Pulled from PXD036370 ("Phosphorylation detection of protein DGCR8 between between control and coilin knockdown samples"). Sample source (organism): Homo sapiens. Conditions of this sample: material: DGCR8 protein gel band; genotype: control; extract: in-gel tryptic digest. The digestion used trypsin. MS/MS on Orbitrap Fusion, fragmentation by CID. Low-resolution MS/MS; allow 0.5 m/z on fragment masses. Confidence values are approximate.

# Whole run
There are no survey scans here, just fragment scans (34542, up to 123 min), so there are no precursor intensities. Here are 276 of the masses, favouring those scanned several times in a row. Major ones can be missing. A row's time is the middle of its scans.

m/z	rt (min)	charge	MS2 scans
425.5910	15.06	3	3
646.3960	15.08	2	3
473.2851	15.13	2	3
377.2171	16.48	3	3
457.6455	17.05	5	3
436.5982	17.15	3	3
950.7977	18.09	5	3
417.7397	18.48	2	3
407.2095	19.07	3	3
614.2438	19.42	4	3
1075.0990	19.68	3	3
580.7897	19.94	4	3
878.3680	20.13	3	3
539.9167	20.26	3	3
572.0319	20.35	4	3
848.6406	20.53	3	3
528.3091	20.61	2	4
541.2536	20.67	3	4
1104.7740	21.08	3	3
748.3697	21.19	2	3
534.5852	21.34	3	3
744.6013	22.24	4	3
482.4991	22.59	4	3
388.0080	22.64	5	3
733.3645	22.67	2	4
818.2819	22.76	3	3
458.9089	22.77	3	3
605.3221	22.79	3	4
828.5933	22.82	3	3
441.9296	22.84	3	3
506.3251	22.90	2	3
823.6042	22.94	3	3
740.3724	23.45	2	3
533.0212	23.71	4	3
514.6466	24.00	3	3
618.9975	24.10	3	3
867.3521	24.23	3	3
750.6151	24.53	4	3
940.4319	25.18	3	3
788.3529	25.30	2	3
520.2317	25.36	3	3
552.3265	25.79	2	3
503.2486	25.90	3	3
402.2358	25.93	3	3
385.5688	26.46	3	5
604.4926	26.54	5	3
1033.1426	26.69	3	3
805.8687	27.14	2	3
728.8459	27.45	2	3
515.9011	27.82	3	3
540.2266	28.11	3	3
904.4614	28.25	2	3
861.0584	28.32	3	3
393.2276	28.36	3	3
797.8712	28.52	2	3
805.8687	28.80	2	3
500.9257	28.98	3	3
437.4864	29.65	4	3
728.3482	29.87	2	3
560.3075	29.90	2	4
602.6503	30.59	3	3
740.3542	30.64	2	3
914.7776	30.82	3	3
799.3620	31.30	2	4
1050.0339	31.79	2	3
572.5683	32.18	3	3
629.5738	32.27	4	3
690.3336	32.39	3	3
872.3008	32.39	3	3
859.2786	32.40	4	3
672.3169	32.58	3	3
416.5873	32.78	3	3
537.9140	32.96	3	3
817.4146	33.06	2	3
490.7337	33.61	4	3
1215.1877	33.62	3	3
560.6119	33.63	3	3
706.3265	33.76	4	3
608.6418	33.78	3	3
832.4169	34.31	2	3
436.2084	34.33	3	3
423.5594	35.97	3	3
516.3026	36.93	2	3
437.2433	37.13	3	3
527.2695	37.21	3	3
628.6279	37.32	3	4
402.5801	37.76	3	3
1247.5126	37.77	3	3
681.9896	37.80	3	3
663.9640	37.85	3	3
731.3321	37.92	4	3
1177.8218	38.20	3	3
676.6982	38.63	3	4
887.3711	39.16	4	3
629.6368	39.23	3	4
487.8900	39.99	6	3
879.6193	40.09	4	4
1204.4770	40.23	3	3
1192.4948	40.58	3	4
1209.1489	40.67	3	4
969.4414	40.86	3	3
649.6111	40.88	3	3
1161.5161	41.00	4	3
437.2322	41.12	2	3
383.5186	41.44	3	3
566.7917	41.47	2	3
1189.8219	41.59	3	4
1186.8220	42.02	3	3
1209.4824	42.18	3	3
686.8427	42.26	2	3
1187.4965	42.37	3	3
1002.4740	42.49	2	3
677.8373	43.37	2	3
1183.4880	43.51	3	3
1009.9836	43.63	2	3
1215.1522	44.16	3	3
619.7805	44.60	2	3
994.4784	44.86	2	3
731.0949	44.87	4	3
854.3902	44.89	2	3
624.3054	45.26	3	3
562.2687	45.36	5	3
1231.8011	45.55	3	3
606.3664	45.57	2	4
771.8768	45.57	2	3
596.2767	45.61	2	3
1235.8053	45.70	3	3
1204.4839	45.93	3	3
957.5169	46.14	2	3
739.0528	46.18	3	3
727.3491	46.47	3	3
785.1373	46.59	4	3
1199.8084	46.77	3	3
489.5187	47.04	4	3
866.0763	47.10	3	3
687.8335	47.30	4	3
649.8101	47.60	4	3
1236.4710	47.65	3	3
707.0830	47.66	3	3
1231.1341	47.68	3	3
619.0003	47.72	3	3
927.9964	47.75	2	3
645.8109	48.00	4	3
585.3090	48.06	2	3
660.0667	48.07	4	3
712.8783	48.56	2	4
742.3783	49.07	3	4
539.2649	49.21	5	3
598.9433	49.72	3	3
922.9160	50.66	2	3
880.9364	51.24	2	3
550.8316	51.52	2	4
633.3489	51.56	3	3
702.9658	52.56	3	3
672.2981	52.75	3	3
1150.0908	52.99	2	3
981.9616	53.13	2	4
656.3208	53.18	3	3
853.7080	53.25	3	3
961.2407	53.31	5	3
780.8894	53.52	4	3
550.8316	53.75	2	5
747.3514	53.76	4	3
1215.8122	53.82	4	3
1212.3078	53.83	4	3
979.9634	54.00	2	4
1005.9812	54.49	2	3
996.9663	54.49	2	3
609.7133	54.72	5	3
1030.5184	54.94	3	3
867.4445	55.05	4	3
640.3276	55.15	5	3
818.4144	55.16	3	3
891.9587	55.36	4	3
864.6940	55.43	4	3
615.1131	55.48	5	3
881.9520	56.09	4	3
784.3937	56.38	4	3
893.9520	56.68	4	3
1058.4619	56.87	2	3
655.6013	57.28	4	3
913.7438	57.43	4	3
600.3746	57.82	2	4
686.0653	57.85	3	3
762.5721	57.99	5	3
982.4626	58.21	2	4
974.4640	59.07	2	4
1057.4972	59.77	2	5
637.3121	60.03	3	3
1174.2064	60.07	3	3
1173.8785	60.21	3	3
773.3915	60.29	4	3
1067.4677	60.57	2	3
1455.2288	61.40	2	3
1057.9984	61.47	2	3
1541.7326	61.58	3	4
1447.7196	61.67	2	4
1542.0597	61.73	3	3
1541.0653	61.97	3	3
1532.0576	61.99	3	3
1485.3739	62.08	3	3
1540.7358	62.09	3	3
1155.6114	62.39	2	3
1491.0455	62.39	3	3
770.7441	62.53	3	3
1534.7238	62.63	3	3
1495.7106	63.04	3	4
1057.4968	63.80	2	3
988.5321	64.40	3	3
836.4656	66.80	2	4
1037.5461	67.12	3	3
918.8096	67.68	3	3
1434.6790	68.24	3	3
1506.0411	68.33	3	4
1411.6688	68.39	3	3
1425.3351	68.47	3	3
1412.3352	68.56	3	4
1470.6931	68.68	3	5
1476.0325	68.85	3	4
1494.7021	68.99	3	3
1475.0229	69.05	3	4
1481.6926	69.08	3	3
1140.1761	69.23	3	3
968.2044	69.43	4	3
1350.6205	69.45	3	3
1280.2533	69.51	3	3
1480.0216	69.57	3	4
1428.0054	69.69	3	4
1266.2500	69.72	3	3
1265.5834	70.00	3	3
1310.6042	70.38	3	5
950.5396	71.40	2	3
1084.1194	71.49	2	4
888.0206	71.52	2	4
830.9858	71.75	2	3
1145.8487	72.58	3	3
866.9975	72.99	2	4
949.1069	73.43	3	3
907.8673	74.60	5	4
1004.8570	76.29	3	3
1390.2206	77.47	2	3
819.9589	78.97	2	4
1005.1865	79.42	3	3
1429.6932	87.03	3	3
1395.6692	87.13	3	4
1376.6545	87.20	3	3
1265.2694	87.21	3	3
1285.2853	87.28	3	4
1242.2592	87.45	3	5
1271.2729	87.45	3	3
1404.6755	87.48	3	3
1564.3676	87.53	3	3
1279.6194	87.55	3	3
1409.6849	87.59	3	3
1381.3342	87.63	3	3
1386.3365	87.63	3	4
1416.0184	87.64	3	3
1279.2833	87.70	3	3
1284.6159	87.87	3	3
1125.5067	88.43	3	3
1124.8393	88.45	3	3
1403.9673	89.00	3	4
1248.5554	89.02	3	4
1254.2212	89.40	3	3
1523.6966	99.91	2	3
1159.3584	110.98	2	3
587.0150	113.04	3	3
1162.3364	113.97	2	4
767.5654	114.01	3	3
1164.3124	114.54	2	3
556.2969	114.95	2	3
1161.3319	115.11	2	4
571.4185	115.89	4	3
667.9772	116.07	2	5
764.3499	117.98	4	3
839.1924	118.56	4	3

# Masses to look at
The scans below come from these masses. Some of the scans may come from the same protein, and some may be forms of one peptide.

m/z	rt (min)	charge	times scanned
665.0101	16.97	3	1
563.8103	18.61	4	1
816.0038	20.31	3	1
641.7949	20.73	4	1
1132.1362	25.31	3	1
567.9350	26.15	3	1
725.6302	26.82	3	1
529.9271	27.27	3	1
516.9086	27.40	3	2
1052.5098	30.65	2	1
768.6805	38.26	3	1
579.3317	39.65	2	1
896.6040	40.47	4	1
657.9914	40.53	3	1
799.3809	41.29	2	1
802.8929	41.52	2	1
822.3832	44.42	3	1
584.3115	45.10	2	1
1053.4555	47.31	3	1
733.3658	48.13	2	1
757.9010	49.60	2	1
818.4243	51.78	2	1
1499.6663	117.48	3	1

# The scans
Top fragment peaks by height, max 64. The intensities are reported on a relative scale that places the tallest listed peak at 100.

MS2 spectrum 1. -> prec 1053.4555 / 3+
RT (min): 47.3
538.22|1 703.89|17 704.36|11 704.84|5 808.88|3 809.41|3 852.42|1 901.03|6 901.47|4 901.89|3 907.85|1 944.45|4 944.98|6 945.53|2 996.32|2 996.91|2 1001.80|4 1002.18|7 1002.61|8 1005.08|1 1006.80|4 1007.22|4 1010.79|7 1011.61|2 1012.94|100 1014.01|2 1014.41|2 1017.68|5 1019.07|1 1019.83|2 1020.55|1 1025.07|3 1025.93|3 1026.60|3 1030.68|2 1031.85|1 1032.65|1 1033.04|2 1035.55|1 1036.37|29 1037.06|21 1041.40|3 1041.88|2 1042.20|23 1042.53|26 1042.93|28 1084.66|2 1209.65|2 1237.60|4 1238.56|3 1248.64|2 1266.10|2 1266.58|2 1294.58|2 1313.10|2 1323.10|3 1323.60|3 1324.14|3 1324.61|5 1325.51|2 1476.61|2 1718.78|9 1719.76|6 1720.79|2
Marked peaks: nothing assigned
Proposed sequence: unassigned

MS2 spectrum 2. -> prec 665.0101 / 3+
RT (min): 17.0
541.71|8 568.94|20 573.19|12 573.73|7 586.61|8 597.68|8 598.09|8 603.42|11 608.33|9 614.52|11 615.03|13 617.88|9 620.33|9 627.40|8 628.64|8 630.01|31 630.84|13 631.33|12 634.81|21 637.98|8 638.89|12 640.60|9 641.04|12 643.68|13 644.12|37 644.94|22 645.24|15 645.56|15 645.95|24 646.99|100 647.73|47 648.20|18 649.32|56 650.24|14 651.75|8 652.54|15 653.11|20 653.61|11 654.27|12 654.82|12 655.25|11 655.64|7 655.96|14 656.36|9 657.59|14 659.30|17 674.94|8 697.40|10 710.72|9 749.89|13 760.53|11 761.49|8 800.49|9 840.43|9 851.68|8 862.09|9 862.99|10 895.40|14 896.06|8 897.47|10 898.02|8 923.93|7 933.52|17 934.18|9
Marked peaks: 649.32 is y7; 862.09 is y17++; 697.40 is b7; 749.89 is b15++; 895.40 is b18++ +PGH; 897.47 is b9 or y18++; 650.24 is y7 M+1
Proposed sequence: KAAPTEVLSM(+15.99)TAQPGPGHGK
Confidence in the match: 0.90
Other contenders: none

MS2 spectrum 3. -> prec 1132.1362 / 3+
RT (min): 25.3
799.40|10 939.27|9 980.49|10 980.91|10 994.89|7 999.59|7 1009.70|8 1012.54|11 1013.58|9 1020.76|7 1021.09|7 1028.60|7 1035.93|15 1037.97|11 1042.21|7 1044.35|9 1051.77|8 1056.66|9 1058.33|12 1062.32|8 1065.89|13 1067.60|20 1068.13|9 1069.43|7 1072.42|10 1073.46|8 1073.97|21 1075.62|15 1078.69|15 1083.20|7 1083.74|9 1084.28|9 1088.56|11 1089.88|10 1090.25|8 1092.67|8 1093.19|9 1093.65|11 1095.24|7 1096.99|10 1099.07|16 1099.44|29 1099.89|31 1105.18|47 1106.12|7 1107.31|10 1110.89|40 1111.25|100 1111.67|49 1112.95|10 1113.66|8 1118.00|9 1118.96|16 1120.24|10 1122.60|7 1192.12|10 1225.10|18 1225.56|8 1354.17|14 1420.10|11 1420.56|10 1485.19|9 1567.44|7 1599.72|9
Marked peaks: 1012.54 is y9; 980.49 is y16++; 1037.97 is y17++ +D; 1225.10 is y21++; 1420.10 is y24++ +NEM(+15.99); 1599.72 is y27++ +TEE; 1099.44 is y28+++ +P; 799.40 is b7; 1192.12 is b20++; 1567.44 is b27++; 1105.18 is b19-H2O++
Proposed sequence: VPTEENEM(+15.99)SSEADM(+15.99)EC(+57.02)LNQRPPENPDTDK
Confidence in the match: 0.90
Other contenders: none

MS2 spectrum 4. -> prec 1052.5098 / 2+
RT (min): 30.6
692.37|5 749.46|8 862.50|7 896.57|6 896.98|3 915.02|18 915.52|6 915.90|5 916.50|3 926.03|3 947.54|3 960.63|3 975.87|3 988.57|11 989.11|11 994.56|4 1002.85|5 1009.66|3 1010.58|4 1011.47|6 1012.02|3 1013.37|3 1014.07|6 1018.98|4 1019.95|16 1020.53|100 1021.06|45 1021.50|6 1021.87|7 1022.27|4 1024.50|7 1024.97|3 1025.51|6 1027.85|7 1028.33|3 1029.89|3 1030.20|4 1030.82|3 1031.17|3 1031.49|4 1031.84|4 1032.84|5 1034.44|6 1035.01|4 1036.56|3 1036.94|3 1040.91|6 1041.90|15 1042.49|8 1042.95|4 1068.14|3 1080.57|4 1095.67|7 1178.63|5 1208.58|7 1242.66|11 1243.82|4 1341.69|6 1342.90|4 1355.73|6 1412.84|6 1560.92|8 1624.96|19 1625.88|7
Marked peaks: 749.46 is y7; 896.57 is y8 +M(+15.99); 1024.50 is y10 +GA; 1095.67 is y11 +A; 1242.66 is y12 +F; 1341.69 is y13 +V; 1412.84 is y14 +A; 1624.96 is y16 +PD; 692.37 is b6; 862.50 is b8 +AV; 1009.66 is b9 +F; 1080.57 is b10 +A; 1208.58 is b12 +GA; 1355.73 is b13 +M(+15.99); 1243.82 is y12 M+1; 1625.88 is y16 M+1
Proposed sequence: YSTKPDAVFAGAM(+15.99)PTM(+15.99)ASVK
Confidence in the match: 0.90
Other contenders: none

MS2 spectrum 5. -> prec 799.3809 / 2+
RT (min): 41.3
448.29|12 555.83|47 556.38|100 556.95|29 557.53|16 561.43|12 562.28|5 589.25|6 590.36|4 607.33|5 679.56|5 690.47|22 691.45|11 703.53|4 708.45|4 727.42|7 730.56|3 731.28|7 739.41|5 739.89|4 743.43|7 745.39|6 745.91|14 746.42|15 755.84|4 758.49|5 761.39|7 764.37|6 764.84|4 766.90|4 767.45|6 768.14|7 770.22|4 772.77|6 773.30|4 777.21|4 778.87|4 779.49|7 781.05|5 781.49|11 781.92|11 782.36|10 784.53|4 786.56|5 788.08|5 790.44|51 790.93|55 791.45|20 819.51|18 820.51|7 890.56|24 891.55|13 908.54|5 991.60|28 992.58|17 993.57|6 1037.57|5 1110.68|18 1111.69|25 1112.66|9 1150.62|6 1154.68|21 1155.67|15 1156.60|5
Marked peaks: 448.29 is y3 +C(+57.02)IR; 561.43 is y4 +L; 690.47 is y5 +E; 819.51 is y6 +E; 890.56 is y7 +A; 991.60 is y8 +T; 1154.68 is y9 +Y; 607.33 is b6; 708.45 is b7 +T; 779.49 is b8 +A; 908.54 is b9 +E; 1037.57 is b10 +E; 1150.62 is b11 +L; 761.39 is b8-H2O; 790.44 is parent-H2O++; 562.28 is y4 M+1; 691.45 is y5 M+1; 820.51 is y6 M+1; 891.55 is y7 M+1; 992.58 is y8 M+1; 1155.67 is y9 M+1
Proposed sequence: LGSGEYTAEELC(+57.02)IR
Confidence in the match: 0.99
Other contenders: none

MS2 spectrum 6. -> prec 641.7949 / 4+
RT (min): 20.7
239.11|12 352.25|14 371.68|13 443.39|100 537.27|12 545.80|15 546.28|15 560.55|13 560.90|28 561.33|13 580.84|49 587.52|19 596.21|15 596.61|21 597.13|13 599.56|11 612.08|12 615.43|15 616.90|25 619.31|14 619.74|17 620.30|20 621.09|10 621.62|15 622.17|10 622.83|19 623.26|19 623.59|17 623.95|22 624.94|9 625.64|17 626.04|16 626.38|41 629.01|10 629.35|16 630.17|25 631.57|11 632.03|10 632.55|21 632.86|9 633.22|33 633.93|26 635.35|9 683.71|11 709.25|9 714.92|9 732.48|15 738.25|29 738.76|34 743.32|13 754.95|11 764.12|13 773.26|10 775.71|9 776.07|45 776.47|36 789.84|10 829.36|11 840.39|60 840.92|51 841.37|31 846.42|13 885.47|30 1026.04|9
Marked peaks: 620.30 is y5; 633.22 is y11++; 714.92 is y12++ +Y; 776.07 is y20+++; 239.11 is b2 +TH; 352.25 is b3 +I
Proposed sequence: THIYSGTLM(+15.99)DYKDDEGTSEEKK with an M+1 precursor
Confidence in the match: 0.98
Other contenders: none

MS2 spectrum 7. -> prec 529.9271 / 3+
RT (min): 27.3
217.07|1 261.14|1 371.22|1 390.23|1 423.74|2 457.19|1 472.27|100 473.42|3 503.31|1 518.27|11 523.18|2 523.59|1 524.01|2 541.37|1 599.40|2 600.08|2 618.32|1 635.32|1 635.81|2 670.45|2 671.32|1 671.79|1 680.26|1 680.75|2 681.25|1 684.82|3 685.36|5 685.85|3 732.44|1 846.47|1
Marked peaks: 670.45 is b6; 671.32 is b6 M+1
Proposed sequence: VQALEEANNDLENK with an M+1 precursor
Confidence in the match: 0.90
Other contenders: none

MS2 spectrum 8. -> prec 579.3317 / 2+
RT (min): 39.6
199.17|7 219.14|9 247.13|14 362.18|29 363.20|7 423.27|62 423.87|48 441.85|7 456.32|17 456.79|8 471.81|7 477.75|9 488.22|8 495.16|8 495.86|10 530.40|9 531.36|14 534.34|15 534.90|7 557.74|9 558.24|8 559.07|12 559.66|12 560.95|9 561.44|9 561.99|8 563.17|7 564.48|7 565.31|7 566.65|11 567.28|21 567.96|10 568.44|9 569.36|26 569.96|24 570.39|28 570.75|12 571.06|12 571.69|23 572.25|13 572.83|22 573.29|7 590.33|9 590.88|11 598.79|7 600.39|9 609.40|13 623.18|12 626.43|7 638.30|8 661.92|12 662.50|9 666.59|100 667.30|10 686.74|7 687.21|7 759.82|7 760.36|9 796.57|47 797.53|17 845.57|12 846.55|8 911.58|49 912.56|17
Marked peaks: 600.39 is y6; 796.57 is y8 +PV; 911.58 is y9 +D; 456.32 is y9++; 247.13 is b2 +VF; 362.18 is b3 +D; 558.24 is b5 +PV; 219.14 is a2; 570.39 is parent-H2O++; 363.20 is b3 M+1; 797.53 is y8 M+1; 912.56 is y9 M+1
Proposed sequence: VFDPVPVGVTK
Confidence in the match: 0.30
Other contenders: none

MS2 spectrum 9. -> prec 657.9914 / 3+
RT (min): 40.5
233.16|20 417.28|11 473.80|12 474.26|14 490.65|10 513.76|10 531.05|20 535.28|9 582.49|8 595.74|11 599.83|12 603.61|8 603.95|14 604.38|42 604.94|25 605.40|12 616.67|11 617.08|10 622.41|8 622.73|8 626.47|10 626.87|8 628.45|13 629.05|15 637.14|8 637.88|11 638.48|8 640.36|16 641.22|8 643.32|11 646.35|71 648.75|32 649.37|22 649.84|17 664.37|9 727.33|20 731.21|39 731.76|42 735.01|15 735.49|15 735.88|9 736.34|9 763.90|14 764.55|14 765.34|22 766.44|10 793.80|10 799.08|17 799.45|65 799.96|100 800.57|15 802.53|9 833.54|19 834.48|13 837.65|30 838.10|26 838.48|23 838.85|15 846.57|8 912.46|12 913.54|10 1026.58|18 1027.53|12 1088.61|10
Marked peaks: 535.28 is y4; 664.37 is y5 +E; 765.34 is y6 +T; 912.46 is y7 +F; 1026.58 is y8 +N; 626.87 is y10++ +LI; 837.65 is y15++; 582.49 is y16+++ +A; 649.37 is b7; 833.54 is b9 +AL; 417.28 is b9++; 473.80 is b10++ +I; 531.05 is b11++ +N; 604.38 is b12++ +F; 766.44 is y6 M+1; 834.48 is b9 M+1; 1027.53 is y8 M+1
Proposed sequence: VQAHAAAALINFTEDC(+57.02)P(+15.99)K
Confidence in the match: 0.70
Other contenders: none

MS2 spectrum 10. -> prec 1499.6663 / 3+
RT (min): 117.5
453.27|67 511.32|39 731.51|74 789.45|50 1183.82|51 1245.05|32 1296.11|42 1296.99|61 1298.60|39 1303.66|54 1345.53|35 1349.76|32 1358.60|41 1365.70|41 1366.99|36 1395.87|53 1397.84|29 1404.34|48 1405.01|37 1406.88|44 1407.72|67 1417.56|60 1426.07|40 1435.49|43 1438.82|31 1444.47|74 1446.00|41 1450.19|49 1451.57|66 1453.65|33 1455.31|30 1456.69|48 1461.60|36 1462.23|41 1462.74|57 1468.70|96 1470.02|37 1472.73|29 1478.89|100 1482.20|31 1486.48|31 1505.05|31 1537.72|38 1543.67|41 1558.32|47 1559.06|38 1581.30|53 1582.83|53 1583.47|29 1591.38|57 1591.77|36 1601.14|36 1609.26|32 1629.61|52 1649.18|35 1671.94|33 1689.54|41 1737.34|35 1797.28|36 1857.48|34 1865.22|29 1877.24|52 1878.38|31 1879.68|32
Marked peaks: 1366.99 is b23++
Proposed sequence: EYDNPTNNSMSLRDEHNYTLSIHELGPQEEESTGVSFEK
Confidence in the match: 0.60
Other contenders: RSDGEQDGAAGSMDASTQGLLEGIGLDGDTLAPMETDEPTASDSK with an M+1 precursor [0.10]
More than one peptide fits the precursor and some of the fragments.

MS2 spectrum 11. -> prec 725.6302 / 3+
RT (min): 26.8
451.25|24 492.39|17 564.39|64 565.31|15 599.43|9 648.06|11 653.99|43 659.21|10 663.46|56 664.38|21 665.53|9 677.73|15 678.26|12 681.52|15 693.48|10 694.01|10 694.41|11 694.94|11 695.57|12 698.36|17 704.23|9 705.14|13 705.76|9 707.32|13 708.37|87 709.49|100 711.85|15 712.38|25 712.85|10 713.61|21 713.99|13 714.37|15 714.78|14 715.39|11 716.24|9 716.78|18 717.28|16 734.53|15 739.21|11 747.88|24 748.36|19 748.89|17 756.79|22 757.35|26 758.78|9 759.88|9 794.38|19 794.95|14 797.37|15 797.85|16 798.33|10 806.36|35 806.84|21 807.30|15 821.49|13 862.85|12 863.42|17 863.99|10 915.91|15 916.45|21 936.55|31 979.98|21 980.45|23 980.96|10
Marked peaks: 451.25 is y3 +M(+15.99)ER; 564.39 is y4 +L; 663.46 is y5 +V; 734.53 is y6 +A; 821.49 is y7 +S; 936.55 is y8 +D; 694.41 is y12++; 794.38 is y14++ +AE; 915.91 is y16++ +DQ; 979.98 is y17++ +Q; 659.21 is b6; 806.36 is b15++; 565.31 is y4 M+1; 664.38 is y5 M+1
Proposed sequence: SEQDQAENEGEDSAVLM(+15.99)ER with a sodium ion in place of a proton (+21.982 Da) (unlocalised)
Confidence in the match: 0.90
Other contenders: none

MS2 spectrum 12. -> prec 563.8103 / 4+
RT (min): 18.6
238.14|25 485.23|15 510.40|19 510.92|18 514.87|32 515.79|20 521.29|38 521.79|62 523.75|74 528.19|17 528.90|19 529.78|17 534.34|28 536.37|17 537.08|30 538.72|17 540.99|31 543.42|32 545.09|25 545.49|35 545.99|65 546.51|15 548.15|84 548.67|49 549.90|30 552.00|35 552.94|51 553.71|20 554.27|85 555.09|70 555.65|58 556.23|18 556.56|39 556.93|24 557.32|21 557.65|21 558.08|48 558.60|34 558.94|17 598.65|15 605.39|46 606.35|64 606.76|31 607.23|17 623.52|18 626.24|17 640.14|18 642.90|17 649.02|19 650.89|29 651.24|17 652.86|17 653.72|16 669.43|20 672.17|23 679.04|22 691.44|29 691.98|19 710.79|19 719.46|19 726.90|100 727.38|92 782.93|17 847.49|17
Marked peaks: nothing assigned
Proposed sequence: unassigned

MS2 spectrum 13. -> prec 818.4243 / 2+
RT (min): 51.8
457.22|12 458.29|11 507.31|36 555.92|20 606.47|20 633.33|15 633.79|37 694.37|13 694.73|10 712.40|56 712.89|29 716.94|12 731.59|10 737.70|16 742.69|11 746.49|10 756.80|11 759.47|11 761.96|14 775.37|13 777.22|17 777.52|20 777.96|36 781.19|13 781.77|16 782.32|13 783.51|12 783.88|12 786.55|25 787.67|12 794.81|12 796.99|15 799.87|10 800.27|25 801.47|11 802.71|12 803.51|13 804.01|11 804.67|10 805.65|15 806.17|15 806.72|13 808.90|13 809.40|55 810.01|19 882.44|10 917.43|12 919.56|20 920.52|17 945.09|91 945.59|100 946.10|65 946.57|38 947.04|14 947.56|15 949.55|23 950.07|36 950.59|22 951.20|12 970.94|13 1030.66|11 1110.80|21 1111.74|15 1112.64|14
Marked peaks: 507.31 is y4; 606.47 is y5 +V; 919.56 is y8 +SLI; 712.40 is y13++; 917.43 is b9; 1030.66 is b10 +I; 809.40 is parent-H2O++
Proposed sequence: LVN(+0.98)GM(+15.99)GQSLIVSWSK
Confidence in the match: 0.85
Other contenders: LVNGM(+15.99)GQ(+0.98)SLIVSWSK [0.10]
The peaks do not settle the modification site.

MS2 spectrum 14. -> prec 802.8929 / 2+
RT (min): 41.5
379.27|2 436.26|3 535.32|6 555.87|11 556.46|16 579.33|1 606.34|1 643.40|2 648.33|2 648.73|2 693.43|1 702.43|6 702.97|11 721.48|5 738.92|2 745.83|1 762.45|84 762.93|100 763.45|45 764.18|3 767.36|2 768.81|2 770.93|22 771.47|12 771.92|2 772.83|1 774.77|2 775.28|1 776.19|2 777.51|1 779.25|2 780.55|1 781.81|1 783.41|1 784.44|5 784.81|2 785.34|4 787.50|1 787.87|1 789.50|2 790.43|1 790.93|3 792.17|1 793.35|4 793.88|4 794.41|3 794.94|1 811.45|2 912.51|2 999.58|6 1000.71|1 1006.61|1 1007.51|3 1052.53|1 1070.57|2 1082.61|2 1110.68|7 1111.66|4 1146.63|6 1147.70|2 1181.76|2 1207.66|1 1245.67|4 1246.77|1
Marked peaks: 535.32 is y5; 811.45 is y7 +YL; 912.51 is y8 +T; 999.58 is y9 +S; 1146.63 is y10 +M(+15.99); 1245.67 is y11 +V; 721.48 is y13++ +PV; 1070.57 is b9; 793.88 is parent-H2O++; 1000.71 is y9 M+1; 1147.70 is y10 M+1; 1246.77 is y11 M+1
Proposed sequence: YPVVM(+15.99)STYLGVM(+15.99)GR
Confidence in the match: 0.90
Other contenders: none

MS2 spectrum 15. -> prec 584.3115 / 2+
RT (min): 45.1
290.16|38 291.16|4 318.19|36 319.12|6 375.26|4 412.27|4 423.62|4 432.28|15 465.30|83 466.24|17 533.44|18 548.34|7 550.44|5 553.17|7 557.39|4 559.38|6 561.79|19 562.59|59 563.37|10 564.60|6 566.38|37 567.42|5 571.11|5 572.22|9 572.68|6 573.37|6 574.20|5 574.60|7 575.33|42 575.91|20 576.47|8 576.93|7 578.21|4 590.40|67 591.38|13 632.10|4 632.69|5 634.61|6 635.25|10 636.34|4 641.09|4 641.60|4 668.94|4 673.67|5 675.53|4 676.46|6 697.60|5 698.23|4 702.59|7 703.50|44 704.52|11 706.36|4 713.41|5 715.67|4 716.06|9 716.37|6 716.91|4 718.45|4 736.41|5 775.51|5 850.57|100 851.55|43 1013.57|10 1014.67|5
Marked peaks: nothing assigned
Proposed sequence: no confident match

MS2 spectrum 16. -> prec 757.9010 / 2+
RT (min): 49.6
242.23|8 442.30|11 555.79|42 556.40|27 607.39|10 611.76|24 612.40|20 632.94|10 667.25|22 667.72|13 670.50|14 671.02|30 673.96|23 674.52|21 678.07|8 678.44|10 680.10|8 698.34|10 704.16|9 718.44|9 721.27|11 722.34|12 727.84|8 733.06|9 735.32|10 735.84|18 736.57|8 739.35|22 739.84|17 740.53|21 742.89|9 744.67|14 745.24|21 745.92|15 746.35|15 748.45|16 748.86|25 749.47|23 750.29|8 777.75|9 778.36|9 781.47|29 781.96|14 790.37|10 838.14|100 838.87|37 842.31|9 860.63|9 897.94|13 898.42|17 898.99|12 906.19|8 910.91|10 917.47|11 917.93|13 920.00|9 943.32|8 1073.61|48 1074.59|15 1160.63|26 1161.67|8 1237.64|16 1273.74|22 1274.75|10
Marked peaks: 790.37 is y7; 1073.61 is y9 +PW; 1160.63 is y10 +S; 1273.74 is y11 +L; 242.23 is b2 +LQ; 442.30 is b4 +LS; 556.40 is y5-H2O; 748.86 is parent-H2O++; 1074.59 is y9 M+1; 1161.67 is y10 M+1; 1274.75 is y11 M+1
Proposed sequence: LQLSPWESSVVNR
Confidence in the match: 0.45
Other contenders: none

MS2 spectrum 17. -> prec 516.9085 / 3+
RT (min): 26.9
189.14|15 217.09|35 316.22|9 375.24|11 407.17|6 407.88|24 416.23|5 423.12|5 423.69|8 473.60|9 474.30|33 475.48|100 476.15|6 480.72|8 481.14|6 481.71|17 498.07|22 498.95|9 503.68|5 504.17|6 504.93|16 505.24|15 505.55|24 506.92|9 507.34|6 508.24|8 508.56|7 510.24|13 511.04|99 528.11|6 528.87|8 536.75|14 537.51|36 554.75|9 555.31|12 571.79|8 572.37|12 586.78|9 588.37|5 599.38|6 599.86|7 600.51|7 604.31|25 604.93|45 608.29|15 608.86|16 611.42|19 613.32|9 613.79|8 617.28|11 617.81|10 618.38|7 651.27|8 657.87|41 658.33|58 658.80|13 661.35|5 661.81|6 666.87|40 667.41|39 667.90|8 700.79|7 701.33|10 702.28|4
Marked peaks: nothing assigned
Proposed sequence: no reliable match

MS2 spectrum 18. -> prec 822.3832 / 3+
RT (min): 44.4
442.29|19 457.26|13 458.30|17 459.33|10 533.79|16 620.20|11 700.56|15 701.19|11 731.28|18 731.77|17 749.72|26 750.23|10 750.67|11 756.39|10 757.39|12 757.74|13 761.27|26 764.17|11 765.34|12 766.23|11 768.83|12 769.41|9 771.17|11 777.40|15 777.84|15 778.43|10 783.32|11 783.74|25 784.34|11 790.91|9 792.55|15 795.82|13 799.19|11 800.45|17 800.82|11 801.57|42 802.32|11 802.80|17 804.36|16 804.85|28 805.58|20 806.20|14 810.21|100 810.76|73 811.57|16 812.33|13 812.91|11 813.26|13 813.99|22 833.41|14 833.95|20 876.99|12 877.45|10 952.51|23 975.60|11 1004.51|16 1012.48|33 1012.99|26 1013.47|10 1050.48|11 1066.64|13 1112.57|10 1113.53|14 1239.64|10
Marked peaks: 756.39 is y6; 952.51 is y8 +PV; 1066.64 is y9 +N; 833.41 is y14++; 876.99 is y15++ +S; 1112.57 is y20++; 442.29 is b4; 800.45 is b8; 700.56 is b13++; 757.39 is b14++ +N; 806.20 is b15++ +P; 1012.48 is b10 or y18++
Proposed sequence: LQEAPSSSPDSWNNPVM(+15.99)M(+15.99)TLTK
Confidence in the match: 0.90
Other contenders: none

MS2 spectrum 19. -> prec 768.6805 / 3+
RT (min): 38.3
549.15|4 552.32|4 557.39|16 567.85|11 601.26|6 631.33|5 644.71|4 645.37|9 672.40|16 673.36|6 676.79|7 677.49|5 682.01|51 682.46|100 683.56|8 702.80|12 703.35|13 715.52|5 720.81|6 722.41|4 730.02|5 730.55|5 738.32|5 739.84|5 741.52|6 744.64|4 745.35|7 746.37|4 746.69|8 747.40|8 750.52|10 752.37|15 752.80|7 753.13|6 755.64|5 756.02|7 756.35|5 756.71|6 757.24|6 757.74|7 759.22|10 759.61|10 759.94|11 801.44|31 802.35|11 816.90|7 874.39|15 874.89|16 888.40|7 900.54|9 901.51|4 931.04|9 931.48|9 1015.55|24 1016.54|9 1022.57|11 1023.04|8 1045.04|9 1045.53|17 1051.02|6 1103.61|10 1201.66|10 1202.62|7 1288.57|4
Marked peaks: 557.39 is y6; 672.40 is y7 +D; 801.44 is y8 +E; 900.54 is y9 +V; 1201.66 is y11 +WD; 601.26 is y11++; 722.41 is y13++ +EI; 1045.04 is y19++; 1103.61 is b10; 552.32 is b10++; 645.37 is b11++ +W; 702.80 is b12++ +D; 752.37 is b13++ +V; 816.90 is b14++ +E; 874.39 is b15++ +D; 1051.02 is b19++; 747.40 is b7-NH3; 1015.55 is y10 or b18++; 673.36 is y7 M+1; 802.35 is y8 M+1; 901.51 is y9 M+1; 1202.62 is y11 M+1
Proposed sequence: SKPGC(+57.02)SM(+15.99)PEIWDVEDPANAGK
Confidence in the match: 0.85
Other contenders: none

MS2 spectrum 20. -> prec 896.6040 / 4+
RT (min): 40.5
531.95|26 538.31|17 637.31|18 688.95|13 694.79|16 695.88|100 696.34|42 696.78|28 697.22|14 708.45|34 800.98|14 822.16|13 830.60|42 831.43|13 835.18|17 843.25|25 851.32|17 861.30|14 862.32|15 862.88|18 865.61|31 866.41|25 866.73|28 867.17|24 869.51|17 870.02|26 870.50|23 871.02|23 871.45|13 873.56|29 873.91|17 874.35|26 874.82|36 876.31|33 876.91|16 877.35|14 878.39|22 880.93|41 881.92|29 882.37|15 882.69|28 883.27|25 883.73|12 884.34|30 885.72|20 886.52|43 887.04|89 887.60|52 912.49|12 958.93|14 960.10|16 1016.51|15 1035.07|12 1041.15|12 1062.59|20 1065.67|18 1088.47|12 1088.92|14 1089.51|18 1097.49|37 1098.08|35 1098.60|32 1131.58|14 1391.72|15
Marked peaks: nothing assigned
Proposed sequence: none found

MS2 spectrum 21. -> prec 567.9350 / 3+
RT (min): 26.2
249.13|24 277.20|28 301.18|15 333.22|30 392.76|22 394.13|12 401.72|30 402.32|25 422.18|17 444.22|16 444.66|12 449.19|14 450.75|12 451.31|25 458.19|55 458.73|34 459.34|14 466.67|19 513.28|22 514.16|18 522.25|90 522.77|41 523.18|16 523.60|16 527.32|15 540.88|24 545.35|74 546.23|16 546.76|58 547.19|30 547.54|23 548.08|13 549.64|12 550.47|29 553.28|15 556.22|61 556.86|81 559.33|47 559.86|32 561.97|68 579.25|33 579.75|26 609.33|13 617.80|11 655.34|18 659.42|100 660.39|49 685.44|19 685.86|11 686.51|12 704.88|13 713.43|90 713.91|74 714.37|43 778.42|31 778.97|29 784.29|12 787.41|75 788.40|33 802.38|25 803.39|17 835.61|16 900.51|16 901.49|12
Marked peaks: 522.25 is y4; 609.33 is y5 +S; 422.18 is y7++ +SM(+15.99); 713.43 is y13++; 277.20 is b2 +FE; 547.19 is b10++; 249.13 is a2; 451.31 is y3 or b4; 561.97 is parent-H2O+++
Proposed sequence: FESSSHAISM(+15.99)SAYLR
Confidence in the match: 0.35
Other contenders: none

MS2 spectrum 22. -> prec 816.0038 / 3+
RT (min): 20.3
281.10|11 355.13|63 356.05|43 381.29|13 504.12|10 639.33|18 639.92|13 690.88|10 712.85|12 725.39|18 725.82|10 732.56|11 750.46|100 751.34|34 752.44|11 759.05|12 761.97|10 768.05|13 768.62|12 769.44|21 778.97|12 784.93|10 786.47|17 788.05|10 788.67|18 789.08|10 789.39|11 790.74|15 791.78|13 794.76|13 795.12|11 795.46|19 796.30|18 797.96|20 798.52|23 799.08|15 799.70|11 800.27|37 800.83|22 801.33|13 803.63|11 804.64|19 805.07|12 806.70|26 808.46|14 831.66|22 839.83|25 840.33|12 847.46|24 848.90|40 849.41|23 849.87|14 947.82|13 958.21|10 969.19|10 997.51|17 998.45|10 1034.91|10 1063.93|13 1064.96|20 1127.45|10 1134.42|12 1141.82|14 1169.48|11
Marked peaks: 381.29 is y3 +SM(+15.99)K; 750.46 is y7; 997.51 is y9 +SC(+57.02); 1169.48 is y11 +GD; 800.27 is y15++; 958.21 is y18++ +SLD; 1063.93 is y20++ +PD; 847.46 is b7; 639.33 is b11++; 725.39 is b13++ +GD; 848.90 is b15++ +SC(+57.02); 732.56 is b6 or y7-H2O; 751.34 is y7 M+1; 998.45 is y9 M+1
Proposed sequence: YRPDSLDGPM(+15.99)EGDSC(+57.02)PTGNSM(+15.99)K
Confidence in the match: 0.99
Other contenders: none

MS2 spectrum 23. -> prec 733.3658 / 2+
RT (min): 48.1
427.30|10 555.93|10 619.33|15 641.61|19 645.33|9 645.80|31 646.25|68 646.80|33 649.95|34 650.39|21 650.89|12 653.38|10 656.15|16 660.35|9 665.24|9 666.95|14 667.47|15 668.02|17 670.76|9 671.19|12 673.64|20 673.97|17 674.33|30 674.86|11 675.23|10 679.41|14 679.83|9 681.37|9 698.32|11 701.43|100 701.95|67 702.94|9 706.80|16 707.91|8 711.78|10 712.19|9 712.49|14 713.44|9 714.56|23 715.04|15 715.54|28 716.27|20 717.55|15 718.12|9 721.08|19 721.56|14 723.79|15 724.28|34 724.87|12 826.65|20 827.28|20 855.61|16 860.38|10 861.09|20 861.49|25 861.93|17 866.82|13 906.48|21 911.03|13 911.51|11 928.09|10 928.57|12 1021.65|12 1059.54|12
Marked peaks: 665.24 is y5; 906.48 is y7 +KL; 1021.65 is y8 +D; 1059.54 is b9; 427.30 is b4-H2O; 724.28 is parent-H2O++
Proposed sequence: (-17.03)-QAYVDKLEELM(+15.99)K
Confidence in the match: 0.55
Other contenders: none

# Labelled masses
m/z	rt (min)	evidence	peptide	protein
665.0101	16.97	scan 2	KAAPTEVLSM(+15.99)TAQPGPGHGK	PIP5K1C
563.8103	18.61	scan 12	unassigned	-
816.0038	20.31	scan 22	YRPDSLDGPM(+15.99)EGDSC(+57.02)PTGNSM(+15.99)K	BLM
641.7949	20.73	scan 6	THIYSGTLM(+15.99)DYKDDEGTSEEKK with an M+1 precursor	JAK1
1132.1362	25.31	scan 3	VPTEENEM(+15.99)SSEADM(+15.99)EC(+57.02)LNQRPPENPDTDK	HSPH1
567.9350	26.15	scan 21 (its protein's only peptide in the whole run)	FESSSHAISM(+15.99)SAYLR (only a guess)	EXOC4, if the peptide is right (rests on one peptide)
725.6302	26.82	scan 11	SEQDQAENEGEDSAVLM(+15.99)ER, carrying a sodium ion in place of a proton (+21.982 Da) at an undetermined site	EIF3C (or a close relative)
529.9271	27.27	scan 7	VQALEEANNDLENK with an M+1 precursor	KRT9 (or a close relative), a contaminant
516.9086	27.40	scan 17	unassigned	-
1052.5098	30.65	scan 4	YSTKPDAVFAGAM(+15.99)PTM(+15.99)ASVK	DPY19L1
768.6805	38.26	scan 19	SKPGC(+57.02)SM(+15.99)PEIWDVEDPANAGK	DPY19L1
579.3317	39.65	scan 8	VFDPVPVGVTK (only a guess)	DHX9, if the peptide is right
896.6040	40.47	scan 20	unassigned	-
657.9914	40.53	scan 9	VQAHAAAALINFTEDC(+57.02)P(+15.99)K (uncertain)	IPO5, if the peptide is right
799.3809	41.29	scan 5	LGSGEYTAEELC(+57.02)IR	JAK1
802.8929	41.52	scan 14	YPVVM(+15.99)STYLGVM(+15.99)GR	IPO11
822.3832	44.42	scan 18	LQEAPSSSPDSWNNPVM(+15.99)M(+15.99)TLTK	PDE3A
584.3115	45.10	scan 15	unassigned	-
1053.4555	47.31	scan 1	unassigned	-
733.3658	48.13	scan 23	(-17.03)-QAYVDKLEELM(+15.99)K (uncertain)	HSPH1, if the peptide is right
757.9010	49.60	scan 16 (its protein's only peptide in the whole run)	LQLSPWESSVVNR (only a guess)	MAP7, if the peptide is right (rests on one peptide)
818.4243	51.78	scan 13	LVN(+0.98)GM(+15.99)GQSLIVSWSK (site uncertain)	XPOT
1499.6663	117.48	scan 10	EYDNPTNNSMSLRDEHNYTLSIHELGPQEEESTGVSFEK (uncertain)	AREL1, if the peptide is right

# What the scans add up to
- Scans 4 and 19: 2 peptides of Protein C-mannosyl-transferase DPY19L1 (DPY19L1, Q2PZI1). These scans cover residues 544-563 and 623-643 of its 675 residues.
- Scans 5 and 6: 2 peptides of Tyrosine-protein kinase JAK1 (JAK1, P23458). These scans cover residues 50-63 and 595-616 of its 1154 residues.